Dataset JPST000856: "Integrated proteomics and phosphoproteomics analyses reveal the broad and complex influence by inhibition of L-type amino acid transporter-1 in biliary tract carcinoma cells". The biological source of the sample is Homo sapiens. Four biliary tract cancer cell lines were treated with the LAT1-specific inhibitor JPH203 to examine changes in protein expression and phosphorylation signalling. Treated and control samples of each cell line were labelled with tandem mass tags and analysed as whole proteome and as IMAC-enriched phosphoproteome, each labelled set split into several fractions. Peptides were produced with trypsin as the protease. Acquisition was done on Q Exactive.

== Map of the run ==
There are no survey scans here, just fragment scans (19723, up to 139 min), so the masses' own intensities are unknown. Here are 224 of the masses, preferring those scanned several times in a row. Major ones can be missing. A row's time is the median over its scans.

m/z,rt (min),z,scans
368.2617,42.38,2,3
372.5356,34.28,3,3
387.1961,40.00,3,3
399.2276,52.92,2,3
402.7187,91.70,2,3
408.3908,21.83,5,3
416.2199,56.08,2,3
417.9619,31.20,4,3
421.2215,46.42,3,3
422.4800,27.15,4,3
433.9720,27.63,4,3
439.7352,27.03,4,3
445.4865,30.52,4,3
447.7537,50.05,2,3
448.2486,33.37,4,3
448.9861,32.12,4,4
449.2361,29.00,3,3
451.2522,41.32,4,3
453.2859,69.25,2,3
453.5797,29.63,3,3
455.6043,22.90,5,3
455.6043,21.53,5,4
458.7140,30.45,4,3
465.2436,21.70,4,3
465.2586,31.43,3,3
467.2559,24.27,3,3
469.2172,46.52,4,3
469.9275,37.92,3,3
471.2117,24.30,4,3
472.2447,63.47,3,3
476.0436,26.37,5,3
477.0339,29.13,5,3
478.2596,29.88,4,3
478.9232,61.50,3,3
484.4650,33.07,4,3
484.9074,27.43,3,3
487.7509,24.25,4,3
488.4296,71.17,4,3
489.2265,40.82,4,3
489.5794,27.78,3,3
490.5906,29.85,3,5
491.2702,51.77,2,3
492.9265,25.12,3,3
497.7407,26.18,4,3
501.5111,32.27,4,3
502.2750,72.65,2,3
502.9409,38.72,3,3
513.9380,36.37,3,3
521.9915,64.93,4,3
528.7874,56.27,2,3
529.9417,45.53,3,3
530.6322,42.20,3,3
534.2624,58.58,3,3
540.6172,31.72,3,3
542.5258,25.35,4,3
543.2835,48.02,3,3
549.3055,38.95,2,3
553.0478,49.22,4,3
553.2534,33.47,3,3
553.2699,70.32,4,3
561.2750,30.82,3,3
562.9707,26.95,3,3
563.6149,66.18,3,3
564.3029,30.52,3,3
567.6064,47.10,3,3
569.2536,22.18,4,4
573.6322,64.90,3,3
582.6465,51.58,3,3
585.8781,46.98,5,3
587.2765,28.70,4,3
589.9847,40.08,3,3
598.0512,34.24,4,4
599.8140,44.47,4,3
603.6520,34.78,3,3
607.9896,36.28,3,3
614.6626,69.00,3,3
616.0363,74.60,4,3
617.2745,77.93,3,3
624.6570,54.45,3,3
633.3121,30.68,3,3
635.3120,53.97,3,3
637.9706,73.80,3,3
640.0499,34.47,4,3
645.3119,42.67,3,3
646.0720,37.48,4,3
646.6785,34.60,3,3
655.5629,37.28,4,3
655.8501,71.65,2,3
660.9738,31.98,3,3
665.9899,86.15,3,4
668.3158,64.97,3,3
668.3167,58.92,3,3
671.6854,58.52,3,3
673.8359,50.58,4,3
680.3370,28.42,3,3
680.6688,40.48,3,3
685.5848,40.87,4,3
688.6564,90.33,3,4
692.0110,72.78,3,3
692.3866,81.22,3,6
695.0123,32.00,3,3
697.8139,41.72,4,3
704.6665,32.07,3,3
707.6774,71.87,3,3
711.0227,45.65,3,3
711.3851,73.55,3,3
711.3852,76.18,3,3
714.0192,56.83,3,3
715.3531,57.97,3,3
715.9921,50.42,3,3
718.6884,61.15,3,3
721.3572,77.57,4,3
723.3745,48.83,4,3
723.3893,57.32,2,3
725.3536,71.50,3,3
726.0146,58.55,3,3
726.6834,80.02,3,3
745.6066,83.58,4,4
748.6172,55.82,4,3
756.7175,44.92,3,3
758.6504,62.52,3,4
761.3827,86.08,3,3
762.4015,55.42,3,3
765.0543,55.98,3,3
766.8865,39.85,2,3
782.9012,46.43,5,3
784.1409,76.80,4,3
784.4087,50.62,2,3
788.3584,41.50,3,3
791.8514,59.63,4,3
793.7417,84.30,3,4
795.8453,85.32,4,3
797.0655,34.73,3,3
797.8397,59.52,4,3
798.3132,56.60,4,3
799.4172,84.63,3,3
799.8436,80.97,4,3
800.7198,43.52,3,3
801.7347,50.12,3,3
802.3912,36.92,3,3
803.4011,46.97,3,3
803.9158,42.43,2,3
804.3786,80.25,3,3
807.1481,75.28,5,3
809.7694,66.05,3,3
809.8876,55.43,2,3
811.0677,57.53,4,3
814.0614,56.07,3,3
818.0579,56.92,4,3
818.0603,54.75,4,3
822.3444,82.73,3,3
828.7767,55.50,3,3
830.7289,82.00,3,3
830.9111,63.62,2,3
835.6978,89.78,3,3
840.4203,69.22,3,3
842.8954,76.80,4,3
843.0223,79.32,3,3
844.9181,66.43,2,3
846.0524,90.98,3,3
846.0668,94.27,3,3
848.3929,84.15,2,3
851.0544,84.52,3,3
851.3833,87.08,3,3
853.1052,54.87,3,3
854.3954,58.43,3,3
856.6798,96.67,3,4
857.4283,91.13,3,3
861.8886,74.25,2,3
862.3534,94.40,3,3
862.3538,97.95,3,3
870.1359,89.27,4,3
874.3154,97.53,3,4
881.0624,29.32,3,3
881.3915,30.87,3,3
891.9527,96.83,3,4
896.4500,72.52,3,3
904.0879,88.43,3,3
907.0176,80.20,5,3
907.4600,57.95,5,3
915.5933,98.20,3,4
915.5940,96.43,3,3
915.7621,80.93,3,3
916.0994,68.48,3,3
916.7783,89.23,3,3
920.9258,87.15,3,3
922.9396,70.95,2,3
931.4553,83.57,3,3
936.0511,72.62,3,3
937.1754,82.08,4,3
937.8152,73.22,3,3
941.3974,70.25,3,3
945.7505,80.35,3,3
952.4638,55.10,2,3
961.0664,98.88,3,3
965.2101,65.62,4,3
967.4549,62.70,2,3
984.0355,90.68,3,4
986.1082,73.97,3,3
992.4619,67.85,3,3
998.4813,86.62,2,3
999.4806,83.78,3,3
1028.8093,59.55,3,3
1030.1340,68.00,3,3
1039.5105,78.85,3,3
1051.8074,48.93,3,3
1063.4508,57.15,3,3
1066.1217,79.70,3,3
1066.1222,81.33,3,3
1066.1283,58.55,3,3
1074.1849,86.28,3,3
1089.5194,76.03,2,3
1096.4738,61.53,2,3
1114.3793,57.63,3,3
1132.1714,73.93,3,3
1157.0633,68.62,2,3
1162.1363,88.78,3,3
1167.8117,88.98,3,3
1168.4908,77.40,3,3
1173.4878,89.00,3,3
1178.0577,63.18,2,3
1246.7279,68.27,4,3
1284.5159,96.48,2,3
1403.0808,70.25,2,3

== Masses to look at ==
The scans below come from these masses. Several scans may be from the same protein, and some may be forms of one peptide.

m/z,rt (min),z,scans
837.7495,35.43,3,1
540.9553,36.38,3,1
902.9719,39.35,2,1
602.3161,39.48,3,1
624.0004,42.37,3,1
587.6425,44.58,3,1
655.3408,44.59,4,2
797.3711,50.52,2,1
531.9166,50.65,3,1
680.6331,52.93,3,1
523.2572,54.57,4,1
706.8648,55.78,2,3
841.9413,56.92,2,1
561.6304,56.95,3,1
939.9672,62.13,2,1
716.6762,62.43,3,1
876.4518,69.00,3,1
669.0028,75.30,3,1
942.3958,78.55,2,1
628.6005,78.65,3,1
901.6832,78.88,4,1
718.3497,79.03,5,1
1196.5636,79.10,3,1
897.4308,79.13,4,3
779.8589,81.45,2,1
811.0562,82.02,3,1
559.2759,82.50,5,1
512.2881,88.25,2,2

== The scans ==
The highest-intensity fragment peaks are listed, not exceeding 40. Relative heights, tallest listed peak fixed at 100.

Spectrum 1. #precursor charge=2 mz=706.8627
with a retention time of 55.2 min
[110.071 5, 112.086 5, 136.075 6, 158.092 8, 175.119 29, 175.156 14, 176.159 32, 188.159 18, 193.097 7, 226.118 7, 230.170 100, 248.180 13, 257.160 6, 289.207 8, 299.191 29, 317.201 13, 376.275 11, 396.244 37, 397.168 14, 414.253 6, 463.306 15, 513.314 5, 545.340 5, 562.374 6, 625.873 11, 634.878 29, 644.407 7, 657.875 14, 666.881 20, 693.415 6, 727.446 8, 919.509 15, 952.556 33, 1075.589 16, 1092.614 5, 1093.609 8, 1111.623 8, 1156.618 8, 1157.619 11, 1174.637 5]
Fragment matches: 175.119 [y1 +R]; 545.340 [y5]; 644.407 [y6 +V]; 919.509 [y8 +QM(ox)]; 397.168 [b1 +(tmt)-S(ph)]; 158.092 [y1-NH3]; 257.160 [y2-NH3]; 727.446 [y7-CH4SO]; 952.556 [y9-CH4SO]; 396.244 [b2-H3PO4]; 657.875 [parent-H3PO4++]; 112.086 [immonium R-NH3]; 230.170 [whole tag]
Top hit: (tmt)-S(ph)PQM(ox)VSAIVR
Estimated confidence: confident, 99%

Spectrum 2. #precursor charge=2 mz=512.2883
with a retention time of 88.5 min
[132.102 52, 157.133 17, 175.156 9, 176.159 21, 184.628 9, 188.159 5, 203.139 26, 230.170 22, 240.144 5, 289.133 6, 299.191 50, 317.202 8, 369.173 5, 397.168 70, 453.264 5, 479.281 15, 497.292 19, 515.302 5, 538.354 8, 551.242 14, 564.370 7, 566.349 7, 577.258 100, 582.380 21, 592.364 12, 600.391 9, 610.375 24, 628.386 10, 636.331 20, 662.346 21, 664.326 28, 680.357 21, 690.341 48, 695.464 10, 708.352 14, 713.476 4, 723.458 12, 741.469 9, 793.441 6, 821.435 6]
Fragment matches: 132.102 [y1 +L]; 203.139 [y2 +A]; 397.168 [b1 +(tmt)-S(ph)]; 708.352 [b4 +PTL]; 821.435 [b5 +L]; 497.292 [b3-H3PO4]; 577.258 [b3-H2O]; 610.375 [b4-H3PO4]; 690.341 [b4-H2O]; 723.458 [b5-H3PO4]; 369.173 [a1]; 680.357 [a4]; 793.441 [a5]; 230.170 [whole tag]
Top hit: (tmt)-S(ph)PTLLAL
Estimated confidence: confident, 99%

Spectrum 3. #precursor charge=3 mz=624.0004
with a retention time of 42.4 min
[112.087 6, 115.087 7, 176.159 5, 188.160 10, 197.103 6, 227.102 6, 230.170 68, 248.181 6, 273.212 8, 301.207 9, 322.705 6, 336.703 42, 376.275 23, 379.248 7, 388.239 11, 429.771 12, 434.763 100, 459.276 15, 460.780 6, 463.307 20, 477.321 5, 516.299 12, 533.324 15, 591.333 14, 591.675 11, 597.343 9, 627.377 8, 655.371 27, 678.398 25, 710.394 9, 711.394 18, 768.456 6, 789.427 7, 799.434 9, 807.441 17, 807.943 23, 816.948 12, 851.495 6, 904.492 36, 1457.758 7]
Fragment matches: 376.275 [y1 +K(tmt)]; 463.307 [y2 +S]; 678.398 [y4 +SQ]; 807.441 [y5 +E]; 904.492 [y6 +P]; 301.207 [b1 +(tmt)-A]; 388.239 [b2 +S]; 459.276 [b3 +A]; 516.299 [b4 +G]; 336.703 [b5++ +R]; 789.427 [y5-H2O]; 655.371 [b5-NH3]; 768.456 [b6-NH3]; 434.763 [b7-H3PO4++]; 273.212 [a1]; 227.102 [int(PE)]; 112.087 [immonium R-NH3]; 230.170 [whole tag]
Top hit: (tmt)-ASAGRLT(ph)PESQSK(tmt)
Estimated confidence: confident, 99%

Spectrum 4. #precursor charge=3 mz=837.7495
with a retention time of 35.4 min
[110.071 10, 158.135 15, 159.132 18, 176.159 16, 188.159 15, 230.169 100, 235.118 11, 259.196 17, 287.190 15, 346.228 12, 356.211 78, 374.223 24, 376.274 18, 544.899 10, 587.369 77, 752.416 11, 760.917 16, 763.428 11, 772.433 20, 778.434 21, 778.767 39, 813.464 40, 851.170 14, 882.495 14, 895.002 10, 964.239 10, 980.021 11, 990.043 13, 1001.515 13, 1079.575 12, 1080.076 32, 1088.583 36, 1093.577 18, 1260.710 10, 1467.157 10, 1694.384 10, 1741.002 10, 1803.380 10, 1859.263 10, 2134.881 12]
Fragment matches: 376.274 [y1 +K(tmt)]; 587.369 [y3 +PN]; 813.464 [y5 +PE]; 287.190 [b1 +(tmt)-G]; 374.223 [b2 +S]; 356.211 [b2-H2O]; 259.196 [a1]; 346.228 [a2]; 110.071 [immonium H]; 230.169 [whole tag]
Top hit: (tmt)-GSPHS(ph)EGGK(tmt)RS(ph)PEPNK(tmt)
Estimated confidence: tentative, 45%
Also possible: (tmt)-GS(ph)PHSEGGK(tmt)RS(ph)PEPNK(tmt) [tentative, 40%]
These differ only in where the modification sits.

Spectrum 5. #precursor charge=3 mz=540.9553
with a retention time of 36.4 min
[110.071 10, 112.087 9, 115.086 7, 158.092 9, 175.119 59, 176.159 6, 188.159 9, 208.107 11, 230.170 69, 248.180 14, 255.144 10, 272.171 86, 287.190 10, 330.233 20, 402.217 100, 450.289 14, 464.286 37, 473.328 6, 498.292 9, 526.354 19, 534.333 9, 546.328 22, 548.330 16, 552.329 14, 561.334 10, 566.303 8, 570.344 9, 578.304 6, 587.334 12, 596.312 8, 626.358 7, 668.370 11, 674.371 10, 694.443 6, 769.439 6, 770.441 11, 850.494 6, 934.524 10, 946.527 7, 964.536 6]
Fragment matches: 175.119 [y1 +R]; 272.171 [y2 +P]; 287.190 [b1 +(tmt)-G]; 402.217 [b2 +D]; 464.286 [b5++ +PAK(tmt)]; 548.330 [b7++ +PA]; 158.092 [y1-NH3]; 255.144 [y2-NH3]; 596.312 [y6-H3PO4]; 561.334 [y9-H3PO4++]; 626.358 [b9-H3PO4++]; 526.354 [int(PAK(tmt))]; 694.443 [int(PAK(tmt)PA)]; 112.087 [immonium R-NH3]; 230.170 [whole tag]
Top hit: (tmt)-GDPAK(tmt)PASS(ph)PR
Estimated confidence: fairly confident, 90%
Also possible: (tmt)-GDPAK(tmt)PAS(ph)SPR [doubtful, 5%]
These differ only in where the modification sits.

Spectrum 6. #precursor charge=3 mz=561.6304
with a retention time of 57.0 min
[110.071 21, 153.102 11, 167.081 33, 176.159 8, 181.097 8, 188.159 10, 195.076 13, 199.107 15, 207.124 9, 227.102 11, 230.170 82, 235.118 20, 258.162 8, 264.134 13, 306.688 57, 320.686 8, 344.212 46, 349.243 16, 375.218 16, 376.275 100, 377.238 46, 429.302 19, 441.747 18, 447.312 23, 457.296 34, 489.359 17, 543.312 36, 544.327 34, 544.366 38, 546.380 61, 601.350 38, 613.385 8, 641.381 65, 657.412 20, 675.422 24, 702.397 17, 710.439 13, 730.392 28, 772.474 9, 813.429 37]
Fragment matches: 376.275 [y1 +K(tmt)]; 489.359 [y2 +I]; 546.380 [y3 +G]; 675.422 [y4 +E]; 772.474 [y5 +P]; 344.212 [b1 +(tmt)-N]; 457.296 [b2 +I]; 544.327 [b3 +S]; 601.350 [b4 +G]; 730.392 [b5 +E]; 657.412 [y4-H2O]; 813.429 [b6-H3PO4]; 429.302 [a2]; 702.397 [a5]; 199.107 [int(PE-CO)]; 227.102 [int(PE)]; 230.170 [whole tag]
Top hit: (tmt)-NISGET(ph)PEGIK(tmt)
Estimated confidence: confident, 99%

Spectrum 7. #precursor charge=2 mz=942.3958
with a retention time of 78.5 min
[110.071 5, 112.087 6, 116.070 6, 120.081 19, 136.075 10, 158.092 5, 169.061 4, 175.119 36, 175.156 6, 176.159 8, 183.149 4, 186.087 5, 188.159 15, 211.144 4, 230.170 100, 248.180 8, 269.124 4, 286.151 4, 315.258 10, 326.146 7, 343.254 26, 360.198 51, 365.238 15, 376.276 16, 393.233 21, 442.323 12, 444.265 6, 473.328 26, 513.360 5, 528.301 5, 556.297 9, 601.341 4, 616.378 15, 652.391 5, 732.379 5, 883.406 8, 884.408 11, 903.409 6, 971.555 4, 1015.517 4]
Fragment matches: 175.119 [y1 +R]; 360.198 [y3 +GQ]; 883.406 [y7]; 393.233 [b1 +(tmt)-Y]; 556.297 [b2 +Y]; 158.092 [y1-NH3]; 286.151 [y2-NH3]; 903.409 [b5-H3PO4]; 365.238 [a1]; 528.301 [a2]; 112.087 [immonium R-NH3]; 120.081 [immonium F]; 136.075 [immonium Y]; 230.170 [whole tag]
Top hit: (tmt)-YYYS(ph)DNFFDGQR
Estimated confidence: fairly confident, 85%

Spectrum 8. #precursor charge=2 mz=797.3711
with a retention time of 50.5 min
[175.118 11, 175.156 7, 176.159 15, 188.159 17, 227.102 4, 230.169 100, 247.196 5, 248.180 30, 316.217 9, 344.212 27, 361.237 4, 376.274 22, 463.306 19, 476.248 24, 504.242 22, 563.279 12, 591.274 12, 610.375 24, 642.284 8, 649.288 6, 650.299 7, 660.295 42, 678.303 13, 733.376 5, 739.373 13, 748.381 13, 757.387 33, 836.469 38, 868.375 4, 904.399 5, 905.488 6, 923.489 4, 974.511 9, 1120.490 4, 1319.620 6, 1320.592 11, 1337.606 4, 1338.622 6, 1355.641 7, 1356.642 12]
Fragment matches: 376.274 [y1 +K(tmt)]; 463.306 [y2 +S]; 610.375 [y3 +F]; 836.469 [y5 +PE]; 344.212 [b1 +(tmt)-N]; 504.242 [b2 +C(cam)]; 591.274 [b3 +S]; 905.488 [y6-H3PO4]; 660.295 [b4-H3PO4]; 1120.490 [b8-H3PO4]; 316.217 [a1]; 476.248 [a2]; 563.279 [a3]; 748.381 [parent-H3PO4++]; 227.102 [int(PE)]; 230.169 [whole tag]
Top hit: (tmt)-NC(cam)SS(ph)PEFSK(tmt)
Estimated confidence: confident, 99%

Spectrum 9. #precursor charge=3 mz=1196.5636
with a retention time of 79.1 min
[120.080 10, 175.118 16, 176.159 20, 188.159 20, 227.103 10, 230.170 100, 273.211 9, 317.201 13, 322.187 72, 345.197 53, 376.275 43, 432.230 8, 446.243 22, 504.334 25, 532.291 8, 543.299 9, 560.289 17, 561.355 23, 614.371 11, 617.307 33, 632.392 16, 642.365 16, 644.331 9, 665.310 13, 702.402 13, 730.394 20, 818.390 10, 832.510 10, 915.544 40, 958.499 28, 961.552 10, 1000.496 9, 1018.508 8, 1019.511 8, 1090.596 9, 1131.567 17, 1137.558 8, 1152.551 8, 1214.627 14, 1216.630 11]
Fragment matches: 376.275 [y1 +K(tmt)]; 504.334 [y2 +Q]; 915.544 [y6]; 345.197 [b1 +(tmt)-D]; 644.331 [b4 +PAM]; 818.390 [b6 +SS]; 1018.508 [b8 +VT]; 1000.496 [b8-H2O]; 1214.627 [b10-H3PO4]; 317.201 [a1]; 230.170 [whole tag]; 1019.511 [b8 13C]
Top hit: (tmt)-DPAMSSVTLT(ph)PPTS(ph)PEEVQTVDPQSVQK(tmt) at M+1
Estimated confidence: tentative, 50%
Also possible: (tmt)-DPAMSSVTLT(ph)PPTSPEEVQT(ph)VDPQSVQK(tmt) at M+1 [doubtful, 20%]; (tmt)-DPAMSSVTLT(ph)PPT(ph)SPEEVQTVDPQSVQK(tmt) at M+1 [doubtful, 5%]
These differ only in where the modification sits.

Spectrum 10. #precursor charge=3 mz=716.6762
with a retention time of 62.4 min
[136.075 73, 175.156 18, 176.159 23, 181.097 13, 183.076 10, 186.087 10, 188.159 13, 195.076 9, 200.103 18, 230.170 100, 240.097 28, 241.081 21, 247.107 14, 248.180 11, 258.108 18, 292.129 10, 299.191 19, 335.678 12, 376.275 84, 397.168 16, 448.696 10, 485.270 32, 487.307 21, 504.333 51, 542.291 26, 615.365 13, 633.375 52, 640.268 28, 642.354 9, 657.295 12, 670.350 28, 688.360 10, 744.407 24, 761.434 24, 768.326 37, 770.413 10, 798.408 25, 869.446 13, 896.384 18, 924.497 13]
Fragment matches: 376.275 [y1 +K(tmt)]; 504.333 [y2 +Q]; 633.375 [y3 +E]; 761.434 [y4 +Q]; 924.497 [y5 +Y]; 397.168 [b1 +(tmt)-S(ph)]; 640.268 [b3 +WG]; 768.326 [b4 +Q]; 896.384 [b5 +Q]; 487.307 [y2-NH3]; 615.365 [y3-H2O]; 744.407 [y4-NH3]; 485.270 [b2-H3PO4]; 542.291 [b3-H3PO4]; 670.350 [b4-H3PO4]; 798.408 [b5-H3PO4]; 869.446 [b6-H3PO4]; 186.087 [int(GQ)]; 200.103 [int(QA)]; 240.097 [int(QE-H2O)]; 258.108 [int(QE)]; 292.129 [int(YQ)]; 136.075 [immonium Y]; 230.170 [whole tag]
Top hit: (tmt)-S(ph)WGQQAQEYQEQK(tmt)
Estimated confidence: confident, 99%

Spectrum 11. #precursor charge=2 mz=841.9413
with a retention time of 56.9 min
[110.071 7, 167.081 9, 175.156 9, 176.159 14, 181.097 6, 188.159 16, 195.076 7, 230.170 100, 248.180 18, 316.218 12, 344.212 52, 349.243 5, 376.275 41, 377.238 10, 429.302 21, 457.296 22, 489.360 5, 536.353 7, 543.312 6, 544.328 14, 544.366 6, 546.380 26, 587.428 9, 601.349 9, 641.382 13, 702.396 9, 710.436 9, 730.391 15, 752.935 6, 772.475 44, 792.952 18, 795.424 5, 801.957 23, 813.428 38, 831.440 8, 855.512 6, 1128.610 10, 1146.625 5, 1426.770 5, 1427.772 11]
The same neutral mass as scan 6, at another charge and at about the same time. Recurring here: scan 6's b2, b3, b4, b5, y1, y2, y3 and y5.
Fragment matches: 376.275 [y1 +K(tmt)]; 489.360 [y2 +I]; 546.380 [y3 +G]; 772.475 [y5 +PE]; 344.212 [b1 +(tmt)-N]; 457.296 [b2 +I]; 544.328 [b3 +S]; 601.349 [b4 +G]; 730.391 [b5 +E]; 855.512 [y6-H3PO4]; 1128.610 [y9-H3PO4]; 813.428 [b6-H3PO4]; 316.218 [a1]; 429.302 [a2]; 702.396 [a5]; 792.952 [parent-H3PO4++]; 230.170 [whole tag]
Top hit: (tmt)-NISGET(ph)PEGIK(tmt)
Estimated confidence: confident, 99%

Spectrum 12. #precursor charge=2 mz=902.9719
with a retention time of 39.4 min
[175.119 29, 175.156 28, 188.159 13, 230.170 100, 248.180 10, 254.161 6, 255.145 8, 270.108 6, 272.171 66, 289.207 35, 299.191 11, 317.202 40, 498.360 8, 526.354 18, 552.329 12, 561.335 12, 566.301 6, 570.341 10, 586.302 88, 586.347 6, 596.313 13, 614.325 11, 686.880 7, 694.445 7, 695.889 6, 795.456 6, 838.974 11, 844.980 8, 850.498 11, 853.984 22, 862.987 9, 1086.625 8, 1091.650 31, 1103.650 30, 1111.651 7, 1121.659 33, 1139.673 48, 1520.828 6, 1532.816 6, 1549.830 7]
Relative to scan 5, the neutral mass is about 184.09 Da heavier. Shared peaks include scan 5's y1 and y2. Moved by the same mass: scan 5's b2 to 586.302 (b4 here).
Fragment matches: 175.119 [y1 +R]; 272.171 [y2 +P]; 317.202 [b1 +(tmt)-S]; 586.302 [b4 +PGD]; 1111.651 [b7 +PAK(tmt)]; 254.161 [y2-H2O]; 255.145 [y2-NH3]; 596.313 [y6-H3PO4]; 1121.659 [y9-H3PO4]; 561.335 [y9-H3PO4++]; 695.889 [y12-H3PO4++]; 289.207 [a1]; 853.984 [parent-H3PO4++]; 270.108 [int(PGD)]; 526.354 [int(PAK(tmt))]; 694.445 [int(PAK(tmt)PA)]; 795.456 [int(PGDPAK(tmt))]; 230.170 [whole tag]
Top hit: (tmt)-SPGDPAK(tmt)PASS(ph)PR
Estimated confidence: fairly confident, 85%

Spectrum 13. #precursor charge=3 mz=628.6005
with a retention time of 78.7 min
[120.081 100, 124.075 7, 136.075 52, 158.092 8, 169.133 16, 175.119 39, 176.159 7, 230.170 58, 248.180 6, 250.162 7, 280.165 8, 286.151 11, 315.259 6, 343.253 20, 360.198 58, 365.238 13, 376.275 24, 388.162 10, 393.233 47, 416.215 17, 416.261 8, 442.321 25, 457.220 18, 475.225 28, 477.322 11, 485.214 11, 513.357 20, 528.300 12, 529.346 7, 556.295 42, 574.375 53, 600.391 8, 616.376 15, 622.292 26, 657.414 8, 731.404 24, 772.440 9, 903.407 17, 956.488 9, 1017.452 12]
Same neutral mass as scan 7, at another charge and at about the same time. The peaks in common include scan 7's b1, b2, y1 and y3.
Fragment matches: 175.119 [y1 +R]; 360.198 [y3 +GQ]; 475.225 [y4 +D]; 622.292 [y5 +F]; 393.233 [b1 +(tmt)-Y]; 556.295 [b2 +Y]; 158.092 [y1-NH3]; 286.151 [y2-NH3]; 903.407 [b5-H3PO4]; 1017.452 [b6-H3PO4]; 365.238 [a1]; 528.300 [a2]; 120.081 [immonium F]; 136.075 [immonium Y]; 230.170 [whole tag]
Top hit: (tmt)-YYYS(ph)DNFFDGQR
Estimated confidence: confident, 99%

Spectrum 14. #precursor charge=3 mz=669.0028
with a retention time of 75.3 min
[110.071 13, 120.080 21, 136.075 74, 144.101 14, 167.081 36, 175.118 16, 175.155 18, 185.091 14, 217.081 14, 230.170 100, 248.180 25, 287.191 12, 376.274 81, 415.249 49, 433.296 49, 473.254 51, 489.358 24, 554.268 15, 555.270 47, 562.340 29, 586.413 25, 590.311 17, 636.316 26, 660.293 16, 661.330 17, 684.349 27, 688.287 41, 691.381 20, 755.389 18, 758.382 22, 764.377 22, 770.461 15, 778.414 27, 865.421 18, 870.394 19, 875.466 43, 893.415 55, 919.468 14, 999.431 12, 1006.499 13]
Fragment matches: 376.274 [y1 +K(tmt)]; 433.296 [y2 +G]; 562.340 [y3 +E]; 691.381 [y4 +E]; 778.414 [y5 +S]; 875.466 [y6 +P]; 688.287 [b4]; 590.311 [b4-H3PO4]; 870.394 [b6-H2O]; 919.468 [b7-H3PO4]; 999.431 [b7-H2O]; 660.293 [a4]; 120.080 [immonium F]; 230.170 [whole tag]
Top hit: (tmt)-SS(ph)GFISELPSEEGK(tmt)
Estimated confidence: leaning, 80%
Also possible: (tmt)-S(ph)SGFISELPSEEGK(tmt) [doubtful, 20%]
These differ only in where the modification sits.

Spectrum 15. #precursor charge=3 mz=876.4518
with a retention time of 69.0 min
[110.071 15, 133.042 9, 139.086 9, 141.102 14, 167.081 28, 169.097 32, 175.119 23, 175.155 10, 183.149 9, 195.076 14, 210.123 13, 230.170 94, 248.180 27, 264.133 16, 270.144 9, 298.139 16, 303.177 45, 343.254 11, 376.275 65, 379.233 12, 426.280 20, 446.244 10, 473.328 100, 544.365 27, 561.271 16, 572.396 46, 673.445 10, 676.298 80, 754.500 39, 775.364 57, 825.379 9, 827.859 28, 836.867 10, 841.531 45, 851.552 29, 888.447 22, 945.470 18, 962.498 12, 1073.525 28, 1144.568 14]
Fragment matches: 376.275 [y1 +K(tmt)]; 473.328 [y2 +P]; 544.365 [y3 +A]; 754.500 [y5 +PI]; 851.552 [y6 +P]; 426.280 [y6++]; 446.244 [b2 +(tmt)-TD]; 561.271 [b3 +D]; 676.298 [b4 +D]; 775.364 [b5 +V]; 888.447 [b6 +I]; 945.470 [b7 +G]; 1073.525 [b8 +Q]; 1144.568 [b9 +A]; 141.102 [int(AP-CO)]; 169.097 [int(AP)]; 298.139 [int(PAE)]; 379.233 [int(PPIA)]; 230.170 [whole tag]
Top hit: (tmt)-TDDDVIGQAPAEAS(ph)PPPIAPK(tmt)
Estimated confidence: fairly confident, 90%

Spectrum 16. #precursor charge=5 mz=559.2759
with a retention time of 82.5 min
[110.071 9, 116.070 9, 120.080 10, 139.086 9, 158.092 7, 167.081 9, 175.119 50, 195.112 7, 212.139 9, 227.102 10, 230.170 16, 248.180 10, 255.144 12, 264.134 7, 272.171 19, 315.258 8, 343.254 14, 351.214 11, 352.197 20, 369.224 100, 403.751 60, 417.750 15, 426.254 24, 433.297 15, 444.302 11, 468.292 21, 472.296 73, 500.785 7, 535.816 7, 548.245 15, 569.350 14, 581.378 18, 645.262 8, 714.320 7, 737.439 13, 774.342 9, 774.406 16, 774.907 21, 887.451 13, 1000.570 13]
Fragment matches: 175.119 [y1 +R]; 272.171 [y2 +P]; 369.224 [y3 +P]; 468.292 [y4 +V]; 581.378 [y5 +L]; 343.254 [b1 +(tmt)-L]; 472.296 [b2 +E]; 569.350 [b3 +P]; 158.092 [y1-NH3]; 255.144 [y2-NH3]; 351.214 [y3-H2O]; 352.197 [y3-NH3]; 737.439 [b5-H3PO4]; 315.258 [a1]; 444.302 [a2]; 195.112 [int(PP)]; 227.102 [int(EP)]; 548.245 [int(PPHTD)]; 110.071 [immonium H]; 230.170 [whole tag]
Top hit: (tmt)-LEPVS(ph)PPS(ph)PPHTDPELELVPPR
Estimated confidence: tentative, 60%
Also possible: (tmt)-LEPVS(ph)PPSPPHT(ph)DPELELVPPR [doubtful, 25%]
These differ only in where the modification sits.

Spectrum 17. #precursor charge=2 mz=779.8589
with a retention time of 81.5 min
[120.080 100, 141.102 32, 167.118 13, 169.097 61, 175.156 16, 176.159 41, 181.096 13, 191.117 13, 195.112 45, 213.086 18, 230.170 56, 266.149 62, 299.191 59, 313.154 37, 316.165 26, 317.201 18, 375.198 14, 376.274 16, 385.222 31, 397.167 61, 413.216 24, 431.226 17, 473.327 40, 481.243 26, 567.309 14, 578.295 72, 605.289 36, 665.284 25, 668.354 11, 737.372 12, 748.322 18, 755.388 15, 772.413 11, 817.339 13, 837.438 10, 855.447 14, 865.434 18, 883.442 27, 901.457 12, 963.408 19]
Fragment matches: 313.154 [y2 +FF]; 481.243 [y4 +PA]; 578.295 [y5 +P]; 397.167 [b1 +(tmt)-S(ph)]; 665.284 [b4 +PGN]; 567.309 [b4-H3PO4]; 668.354 [b5-H3PO4]; 748.322 [b5-H2O]; 755.388 [b6-H3PO4]; 883.442 [b7-H3PO4]; 963.408 [b7-H2O]; 266.149 [int(PPA)]; 316.165 [int(PAF)]; 413.216 [int(PPAF)]; 120.080 [immonium F]; 230.170 [whole tag]
Top hit: (tmt)-S(ph)PGNTSQPPAFF
Estimated confidence: confident, 99%

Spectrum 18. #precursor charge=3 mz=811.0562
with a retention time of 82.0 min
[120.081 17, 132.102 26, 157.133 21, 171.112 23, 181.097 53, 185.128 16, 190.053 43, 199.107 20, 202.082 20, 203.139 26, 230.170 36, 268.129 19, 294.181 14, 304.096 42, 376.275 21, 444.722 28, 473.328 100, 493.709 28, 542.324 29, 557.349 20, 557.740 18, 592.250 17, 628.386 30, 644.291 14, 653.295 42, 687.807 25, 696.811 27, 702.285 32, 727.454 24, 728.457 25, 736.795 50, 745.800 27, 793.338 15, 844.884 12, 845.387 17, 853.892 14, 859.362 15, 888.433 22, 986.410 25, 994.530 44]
Fragment matches: 132.102 [y1 +L]; 203.139 [y2 +A]; 986.410 [b7]; 493.709 [b7++]; 557.740 [b8++ +Q]; 702.285 [b11++ +SSD]; 745.800 [b12++ +S]; 859.362 [b14++ +LN]; 185.128 [y2-H2O]; 542.324 [b3-H2O]; 888.433 [b7-H3PO4]; 444.722 [b7-H3PO4++]; 592.250 [b9-H2O++]; 653.295 [b11-H3PO4++]; 696.811 [b12-H3PO4++]; 736.795 [b12-H2O++]; 793.338 [b13-H2O++]; 853.892 [b15-H3PO4++]; 171.112 [int(PT-CO)]; 181.097 [int(PT-H2O)]; 199.107 [int(PT)]; 202.082 [int(NS)]; 230.170 [whole tag]
Top hit: (tmt)-RSSSS(ph)GDQSSDSLNSPTLLAL
Estimated confidence: doubtful, 35%
Also possible: (tmt)-RSS(ph)SSGDQSSDSLNSPTLLAL [doubtful, 20%]; (tmt)-RSSS(ph)SGDQSSDSLNSPTLLAL [doubtful, 20%]; (tmt)-RS(ph)SSSGDQSSDSLNSPTLLAL [doubtful, 15%]
These differ only in where the modification sits.

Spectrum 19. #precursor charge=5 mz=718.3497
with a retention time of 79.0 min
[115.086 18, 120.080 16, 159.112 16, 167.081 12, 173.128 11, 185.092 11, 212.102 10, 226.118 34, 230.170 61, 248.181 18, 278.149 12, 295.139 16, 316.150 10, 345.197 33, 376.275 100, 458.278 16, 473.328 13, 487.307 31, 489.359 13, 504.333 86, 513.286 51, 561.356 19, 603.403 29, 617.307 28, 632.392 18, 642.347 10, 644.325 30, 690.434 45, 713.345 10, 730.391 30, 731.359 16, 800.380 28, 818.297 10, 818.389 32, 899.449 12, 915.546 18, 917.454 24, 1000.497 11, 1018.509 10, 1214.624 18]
Fragment matches: 376.275 [y1 +K(tmt)]; 504.333 [y2 +Q]; 603.403 [y3 +V]; 690.434 [y4 +S]; 915.546 [y6 +PQ]; 458.278 [y6++]; 345.197 [b1 +(tmt)-D]; 513.286 [b3 +PA]; 644.325 [b4 +M]; 731.359 [b5 +S]; 818.389 [b6 +S]; 917.454 [b7 +V]; 1018.509 [b8 +T]; 487.307 [y2-NH3]; 713.345 [b5-H2O]; 800.380 [b6-H2O]; 899.449 [b7-H2O]; 1000.497 [b8-H2O]; 1214.624 [b10-H3PO4]; 226.118 [int(PQ)]; 316.150 [int(TVD)]; 230.170 [whole tag]
Top hit: (tmt)-DPAMSSVTLT(ph)PPTS(ph)PEEVQTVDPQSVQK(tmt) at M+1
Estimated confidence: tentative, 60%
Also possible: (tmt)-DPAMSSVTLT(ph)PPTSPEEVQT(ph)VDPQSVQK(tmt) at M+1 [doubtful, 10%]; (tmt)-DPAMSSVTLT(ph)PPT(ph)SPEEVQTVDPQSVQK(tmt) at M+1 [doubtful, 10%]
These differ only in where the modification sits.

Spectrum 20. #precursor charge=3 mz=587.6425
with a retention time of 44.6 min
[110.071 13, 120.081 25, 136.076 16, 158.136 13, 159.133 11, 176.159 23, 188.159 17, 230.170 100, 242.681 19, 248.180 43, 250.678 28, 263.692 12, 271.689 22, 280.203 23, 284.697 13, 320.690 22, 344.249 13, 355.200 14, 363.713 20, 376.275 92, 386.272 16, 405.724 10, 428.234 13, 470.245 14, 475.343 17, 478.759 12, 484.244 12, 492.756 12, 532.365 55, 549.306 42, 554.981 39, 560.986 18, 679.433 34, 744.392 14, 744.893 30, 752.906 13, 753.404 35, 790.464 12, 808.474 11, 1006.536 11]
Fragment matches: 376.275 [y1 +K(tmt)]; 475.343 [y2 +V]; 532.365 [y3 +G]; 679.433 [y4 +F]; 808.474 [y5 +E]; 386.272 [b1 +(tmt)-R]; 271.689 [b2++ +R]; 790.464 [y5-H2O]; 1006.536 [y7-H3PO4]; 320.690 [b3-NH3++]; 363.713 [b4-H3PO4++]; 428.234 [b5-H3PO4++]; 492.756 [b6-H3PO4++]; 554.981 [parent-H3PO4+++]; 120.081 [immonium F]; 230.170 [whole tag]
Top hit: (tmt)-RRDS(ph)EEFGVK(tmt)
Estimated confidence: confident, 99%

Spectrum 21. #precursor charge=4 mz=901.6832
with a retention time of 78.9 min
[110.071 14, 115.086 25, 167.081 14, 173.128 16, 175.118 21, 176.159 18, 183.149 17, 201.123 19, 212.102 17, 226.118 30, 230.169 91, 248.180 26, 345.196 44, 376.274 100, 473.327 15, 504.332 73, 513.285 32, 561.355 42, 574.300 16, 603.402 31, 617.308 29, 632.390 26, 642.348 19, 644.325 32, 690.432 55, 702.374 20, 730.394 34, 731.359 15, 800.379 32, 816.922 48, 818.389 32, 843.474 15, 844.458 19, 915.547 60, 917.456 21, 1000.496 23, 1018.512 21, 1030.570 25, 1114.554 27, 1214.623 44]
Fragment matches: 376.274 [y1 +K(tmt)]; 504.332 [y2 +Q]; 603.402 [y3 +V]; 690.432 [y4 +S]; 915.547 [y6 +PQ]; 1030.570 [y7 +D]; 345.196 [b1 +(tmt)-D]; 513.285 [b3 +PA]; 644.325 [b4 +M]; 731.359 [b5 +S]; 818.389 [b6 +S]; 917.456 [b7 +V]; 1018.512 [b8 +T]; 800.379 [b6-H2O]; 1000.496 [b8-H2O]; 1214.623 [b10-H3PO4]; 173.128 [int(VT-CO)]; 201.123 [int(VT)]; 226.118 [int(PQ)]; 230.169 [whole tag]
Top hit: (tmt)-DPAMSSVTLT(ph)PPT(ph)SP(ox)EEVQTVDPQSVQK(tmt) at M+1
Estimated confidence: doubtful, 35%
Also possible: (tmt)-DPAMSSVTLT(ph)PP(ox)T(ph)SPEEVQTVDPQSVQK(tmt) at M+1 [doubtful, 30%]; (tmt)-DPAMSSVTLT(ph)P(ox)PT(ph)SPEEVQTVDPQSVQK(tmt) at M+1 [doubtful, 30%]
These differ only in where the modification sits.

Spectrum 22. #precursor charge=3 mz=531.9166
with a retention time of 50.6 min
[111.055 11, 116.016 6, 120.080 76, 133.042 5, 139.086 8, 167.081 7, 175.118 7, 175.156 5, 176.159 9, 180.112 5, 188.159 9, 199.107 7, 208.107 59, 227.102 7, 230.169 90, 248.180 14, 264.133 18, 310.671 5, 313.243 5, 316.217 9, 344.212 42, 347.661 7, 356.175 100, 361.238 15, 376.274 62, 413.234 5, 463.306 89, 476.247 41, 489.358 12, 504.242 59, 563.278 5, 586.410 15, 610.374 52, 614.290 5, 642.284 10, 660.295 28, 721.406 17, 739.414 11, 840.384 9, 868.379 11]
The same neutral mass as scan 8, in a different charge state and at about the same time. Recurring here: that scan's b1, b2, y1, y2 and y3.
Fragment matches: 376.274 [y1 +K(tmt)]; 463.306 [y2 +S]; 610.374 [y3 +F]; 739.414 [y4 +E]; 344.212 [b1 +(tmt)-N]; 504.242 [b2 +C(cam)]; 721.406 [y4-H2O]; 660.295 [b4-H3PO4]; 316.217 [a1]; 476.247 [a2]; 563.278 [a3]; 199.107 [int(PE-CO)]; 227.102 [int(PE)]; 120.080 [immonium F]; 133.042 [immonium C(cam)]; 230.169 [whole tag]
Top hit: (tmt)-NC(cam)SS(ph)PEFSK(tmt)
Estimated confidence: fairly confident, 85%
Also possible: (tmt)-NC(cam)S(ph)SPEFSK(tmt) [doubtful, 15%]
These differ only in where the modification sits.

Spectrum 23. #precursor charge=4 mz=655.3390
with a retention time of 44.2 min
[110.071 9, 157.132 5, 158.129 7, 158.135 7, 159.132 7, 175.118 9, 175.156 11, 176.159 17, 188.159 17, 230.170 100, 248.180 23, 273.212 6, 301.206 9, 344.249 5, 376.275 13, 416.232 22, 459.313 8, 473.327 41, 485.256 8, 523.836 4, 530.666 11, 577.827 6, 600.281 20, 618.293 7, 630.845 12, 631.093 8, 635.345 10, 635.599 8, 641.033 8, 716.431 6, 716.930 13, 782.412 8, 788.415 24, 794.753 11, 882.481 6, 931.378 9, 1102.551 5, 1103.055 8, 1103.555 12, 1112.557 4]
Fragment matches: 376.275 [y1 +K(tmt)]; 473.327 [y2 +P]; 459.313 [y4++ +SK(tmt)]; 523.836 [y5++ +E]; 530.666 [y8+++ +K(tmt)GE]; 301.206 [b1 +(tmt)-A]; 416.232 [b2 +D]; 618.293 [b4 +SD]; 485.256 [b3-H2O]; 600.281 [b4-H2O]; 931.378 [b7-H3PO4]; 273.212 [a1]; 630.845 [parent-H3PO4++++]; 230.170 [whole tag]; 631.093 [parent-H3PO4++++ 13C]
Top hit: (tmt)-ADSDS(ph)EDK(tmt)GEESK(tmt)PK(tmt)
Estimated confidence: tentative, 60%
Also possible: (tmt)-ADS(ph)DSEDK(tmt)GEESK(tmt)PK(tmt) [tentative, 40%]
These differ only in where the modification sits.

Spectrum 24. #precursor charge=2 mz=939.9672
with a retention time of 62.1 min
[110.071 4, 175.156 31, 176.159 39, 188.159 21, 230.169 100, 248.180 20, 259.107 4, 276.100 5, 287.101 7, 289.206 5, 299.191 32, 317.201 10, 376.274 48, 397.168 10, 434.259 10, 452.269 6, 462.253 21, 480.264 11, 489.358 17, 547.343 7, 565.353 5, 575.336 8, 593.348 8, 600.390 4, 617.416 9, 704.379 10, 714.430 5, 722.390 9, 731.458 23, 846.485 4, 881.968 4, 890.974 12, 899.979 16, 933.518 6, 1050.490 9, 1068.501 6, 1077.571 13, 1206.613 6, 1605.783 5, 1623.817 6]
Fragment matches: 376.274 [y1 +K(tmt)]; 489.358 [y2 +L]; 617.416 [y3 +Q]; 731.458 [y4 +N]; 846.485 [y5 +D]; 933.518 [y6 +S]; 1077.571 [y8 +GS]; 1206.613 [y9 +E]; 397.168 [b1 +(tmt)-S(ph)]; 600.390 [y3-NH3]; 714.430 [y4-NH3]; 462.253 [b2-H3PO4]; 575.336 [b3-H3PO4]; 704.379 [b4-H3PO4]; 1050.490 [b8-H3PO4]; 890.974 [parent-H3PO4++]; 230.169 [whole tag]
Top hit: (tmt)-S(ph)YLEGSSDNQLK(tmt)
Estimated confidence: confident, 98%

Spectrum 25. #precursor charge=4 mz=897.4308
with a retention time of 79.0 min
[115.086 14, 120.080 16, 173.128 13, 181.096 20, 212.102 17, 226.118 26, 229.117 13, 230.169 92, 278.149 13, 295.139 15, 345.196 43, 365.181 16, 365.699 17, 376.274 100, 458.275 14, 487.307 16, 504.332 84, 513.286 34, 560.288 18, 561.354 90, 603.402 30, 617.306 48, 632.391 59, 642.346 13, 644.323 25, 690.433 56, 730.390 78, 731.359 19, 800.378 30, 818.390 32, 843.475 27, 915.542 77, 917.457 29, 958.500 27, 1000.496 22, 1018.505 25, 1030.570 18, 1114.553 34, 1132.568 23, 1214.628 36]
Fragment matches: 376.274 [y1 +K(tmt)]; 504.332 [y2 +Q]; 603.402 [y3 +V]; 690.433 [y4 +S]; 915.542 [y6 +PQ]; 458.275 [y6++]; 1030.570 [y7 +D]; 345.196 [b1 +(tmt)-D]; 513.286 [b3 +PA]; 644.323 [b4 +M]; 731.359 [b5 +S]; 818.390 [b6 +S]; 917.457 [b7 +V]; 1018.505 [b8 +T]; 487.307 [y2-NH3]; 800.378 [b6-H2O]; 1000.496 [b8-H2O]; 1214.628 [b10-H3PO4]; 226.118 [int(PQ)]; 229.117 [int(EV)]; 230.169 [whole tag]
Top hit: (tmt)-DPAMSSVTLT(ph)PPTS(ph)PEEVQTVDPQSVQK(tmt)
Estimated confidence: leaning, 65%
Also possible: (tmt)-DPAMSSVTLT(ph)PPT(ph)SPEEVQTVDPQSVQK(tmt) [doubtful, 10%]; (tmt)-DPAMSSVTLT(ph)PPTSPEEVQT(ph)VDPQSVQK(tmt) [doubtful, 10%]
These differ only in where the modification sits.

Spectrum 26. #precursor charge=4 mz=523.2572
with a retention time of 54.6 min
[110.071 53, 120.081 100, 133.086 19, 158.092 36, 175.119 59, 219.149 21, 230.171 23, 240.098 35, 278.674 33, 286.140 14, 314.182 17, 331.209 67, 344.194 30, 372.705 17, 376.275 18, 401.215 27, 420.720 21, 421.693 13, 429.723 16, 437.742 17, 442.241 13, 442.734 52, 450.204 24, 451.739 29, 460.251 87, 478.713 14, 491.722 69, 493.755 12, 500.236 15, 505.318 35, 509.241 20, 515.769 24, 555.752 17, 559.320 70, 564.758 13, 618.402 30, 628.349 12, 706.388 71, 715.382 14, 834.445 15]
Fragment matches: 175.119 [y1 +R]; 331.209 [y3 +GV]; 460.251 [y4 +E]; 559.320 [y5 +V]; 706.388 [y6 +F]; 834.445 [y7 +Q]; 421.693 [b5++]; 450.204 [b6++ +G]; 564.758 [b8++ +TQ]; 158.092 [y1-NH3]; 314.182 [y3-NH3]; 442.241 [y4-H2O]; 278.674 [b3-H3PO4++]; 344.194 [b4-H3PO4++]; 372.705 [b5-H3PO4++]; 401.215 [b6-H3PO4++]; 451.739 [b7-H3PO4++]; 491.722 [b7-H2O++]; 515.769 [b8-H3PO4++]; 555.752 [b8-H2O++]; 286.140 [int(VEG)]; 120.081 [immonium F]; 230.171 [whole tag]
Top hit: (tmt)-RTS(ph)MGGTQQQFVEGVR
Estimated confidence: leaning, 70%
Also possible: (tmt)-RT(ph)SMGGTQQQFVEGVR [doubtful, 30%]
These differ only in where the modification sits.

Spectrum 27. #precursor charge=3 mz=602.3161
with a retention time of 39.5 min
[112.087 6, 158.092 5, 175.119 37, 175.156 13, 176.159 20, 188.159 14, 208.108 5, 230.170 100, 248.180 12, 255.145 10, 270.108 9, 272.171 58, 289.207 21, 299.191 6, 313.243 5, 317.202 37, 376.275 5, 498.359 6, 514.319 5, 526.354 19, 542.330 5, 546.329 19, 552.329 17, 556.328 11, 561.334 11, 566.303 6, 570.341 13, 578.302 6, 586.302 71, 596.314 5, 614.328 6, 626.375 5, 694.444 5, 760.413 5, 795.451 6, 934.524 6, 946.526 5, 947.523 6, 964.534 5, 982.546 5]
The same neutral mass as scan 12, in a different charge state and at about the same time. Recurring here: that scan's b1, b4, y1 and y2.
Fragment matches: 175.119 [y1 +R]; 272.171 [y2 +P]; 317.202 [b1 +(tmt)-S]; 586.302 [b4 +PGD]; 556.328 [b7++ +PAK(tmt)]; 158.092 [y1-NH3]; 255.145 [y2-NH3]; 561.334 [y9-H3PO4++]; 289.207 [a1]; 596.314 [parent-H2O+++]; 270.108 [int(PGD)]; 526.354 [int(PAK(tmt))]; 694.444 [int(PAK(tmt)PA)]; 795.451 [int(PGDPAK(tmt))]; 112.087 [immonium R-NH3]; 230.170 [whole tag]
Top hit: (tmt)-SPGDPAK(tmt)PASS(ph)PR
Estimated confidence: leaning, 80%
Also possible: (tmt)-SPGDPAK(tmt)PAS(ph)SPR [doubtful, 10%]
These differ only in where the modification sits.

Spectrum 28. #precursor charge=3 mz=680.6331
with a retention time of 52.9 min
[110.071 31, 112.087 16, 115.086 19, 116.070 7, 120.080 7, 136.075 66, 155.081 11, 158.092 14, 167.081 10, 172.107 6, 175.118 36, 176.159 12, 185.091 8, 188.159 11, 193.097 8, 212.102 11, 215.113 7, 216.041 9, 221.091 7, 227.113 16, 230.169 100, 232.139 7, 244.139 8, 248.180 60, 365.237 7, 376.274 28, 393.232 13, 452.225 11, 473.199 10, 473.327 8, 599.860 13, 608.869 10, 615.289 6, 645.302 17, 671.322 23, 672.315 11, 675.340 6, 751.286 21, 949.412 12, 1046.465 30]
Fragment matches: 175.118 [y1 +R]; 232.139 [y2 +G]; 452.225 [y4 +GY]; 615.289 [y5 +Y]; 949.412 [y9]; 1046.465 [y10 +P]; 645.302 [y12++ +SR]; 393.232 [b1 +(tmt)-Y]; 751.286 [b3 +Y(ph)D]; 158.092 [y1-NH3]; 215.113 [y2-NH3]; 365.237 [a1]; 212.102 [int(PGG)]; 112.087 [immonium R-NH3]; 136.075 [immonium Y]; 216.041 [immonium Y(ph)]; 230.169 [whole tag]
Top hit: (tmt)-YY(ph)DSRPGGYGYGYGR
Estimated confidence: fairly confident, 85%
Also possible: (tmt)-YYDS(ph)RPGGYGYGYGR [doubtful, 5%]; (tmt)-Y(ph)YDSRPGGYGYGYGR [doubtful, 5%]
These differ only in where the modification sits.

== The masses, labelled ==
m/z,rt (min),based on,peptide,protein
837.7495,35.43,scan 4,(tmt)-GSPHS(ph)EGGK(tmt)RS(ph)PEPNK(tmt) (site uncertain),NCOR2
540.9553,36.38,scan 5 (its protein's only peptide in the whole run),(tmt)-GDPAK(tmt)PASS(ph)PR (site uncertain),HJURP (rests on one peptide)
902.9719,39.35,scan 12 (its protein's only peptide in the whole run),(tmt)-SPGDPAK(tmt)PASS(ph)PR,HJURP (rests on one peptide)
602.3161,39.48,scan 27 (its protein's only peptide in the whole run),(tmt)-SPGDPAK(tmt)PASS(ph)PR (site uncertain),HJURP (rests on one peptide)
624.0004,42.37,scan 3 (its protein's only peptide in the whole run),(tmt)-ASAGRLT(ph)PESQSK(tmt),SYNJ1 (rests on one peptide)
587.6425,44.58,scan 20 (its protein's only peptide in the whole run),(tmt)-RRDS(ph)EEFGVK(tmt),TJP3 (rests on one peptide)
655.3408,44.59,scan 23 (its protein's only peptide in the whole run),(tmt)-ADSDS(ph)EDK(tmt)GEESK(tmt)PK(tmt) (site uncertain),CBX1 (rests on one peptide)
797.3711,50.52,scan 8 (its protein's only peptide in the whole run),(tmt)-NC(cam)SS(ph)PEFSK(tmt),CPNE1 (rests on one peptide)
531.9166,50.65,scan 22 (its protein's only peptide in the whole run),(tmt)-NC(cam)SS(ph)PEFSK(tmt) (site uncertain),CPNE1 (rests on one peptide)
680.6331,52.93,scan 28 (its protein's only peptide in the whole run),(tmt)-YY(ph)DSRPGGYGYGYGR (site uncertain),RBM3 (rests on one peptide)
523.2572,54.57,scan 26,(tmt)-RTS(ph)MGGTQQQFVEGVR (site uncertain),CTNNB1
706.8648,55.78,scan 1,(tmt)-S(ph)PQM(ox)VSAIVR,CTNNB1
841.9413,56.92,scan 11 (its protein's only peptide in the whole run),(tmt)-NISGET(ph)PEGIK(tmt),BBX (rests on one peptide)
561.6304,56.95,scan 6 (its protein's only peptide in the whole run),(tmt)-NISGET(ph)PEGIK(tmt),BBX (rests on one peptide)
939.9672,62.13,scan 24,(tmt)-S(ph)YLEGSSDNQLK(tmt),DDX20
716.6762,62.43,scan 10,(tmt)-S(ph)WGQQAQEYQEQK(tmt),CARMIL1
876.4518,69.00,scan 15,(tmt)-TDDDVIGQAPAEAS(ph)PPPIAPK(tmt),-
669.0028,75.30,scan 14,(tmt)-SS(ph)GFISELPSEEGK(tmt) (site uncertain),CARMIL1
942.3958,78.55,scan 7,(tmt)-YYYS(ph)DNFFDGQR,SAV1
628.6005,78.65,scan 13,(tmt)-YYYS(ph)DNFFDGQR,SAV1
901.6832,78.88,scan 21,(tmt)-DPAMSSVTLT(ph)PPT(ph)SP(ox)EEVQTVDPQSVQK(tmt) at M+1 (site uncertain),MED13
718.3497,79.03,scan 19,(tmt)-DPAMSSVTLT(ph)PPTS(ph)PEEVQTVDPQSVQK(tmt) at M+1 (uncertain),"MED13, if the peptide is right"
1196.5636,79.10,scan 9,(tmt)-DPAMSSVTLT(ph)PPTS(ph)PEEVQTVDPQSVQK(tmt) at M+1 (uncertain),"MED13, if the peptide is right"
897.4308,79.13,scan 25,(tmt)-DPAMSSVTLT(ph)PPTS(ph)PEEVQTVDPQSVQK(tmt) (site uncertain),MED13
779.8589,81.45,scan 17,(tmt)-S(ph)PGNTSQPPAFF,NCOR2
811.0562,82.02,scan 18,(tmt)-RSSSS(ph)GDQSSDSLNSPTLLAL (site uncertain),FOSL2
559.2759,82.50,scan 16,(tmt)-LEPVS(ph)PPS(ph)PPHTDPELELVPPR (site uncertain),NCOR2
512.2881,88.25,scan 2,(tmt)-S(ph)PTLLAL,FOSL2 (or a close relative)

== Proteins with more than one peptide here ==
- Scans 1 and 26: 2 peptides of Catenin beta-1 (CTNNB1, P35222). These scans cover residues 191-200 and 550-565 of its 781 residues.
- Scans 2 and 18: 2 peptides of Fos-related antigen 2 (FOSL2, P15408). These scans cover residues 306-326 of its 326 residues. 1 of the peptides could also come from a close relative.
- Scans 4, 16 and 17: 3 peptides of Nuclear receptor corepressor 2 (NCOR2, Q9Y618). These scans cover residues 145-166, 2193-2208 and 2258-2269 of its 2514 residues.
- Scans 5, 12 and 27: 2 peptides of Holliday junction recognition protein (HJURP, Q8NCD3). These scans cover residues 201-213 of its 748 residues.
- Scans 10 and 14: 2 peptides of F-actin-uncapping protein LRRC16A (CARMIL1, Q5VZK9). These scans cover residues 967-980 and 1331-1343 of its 1371 residues.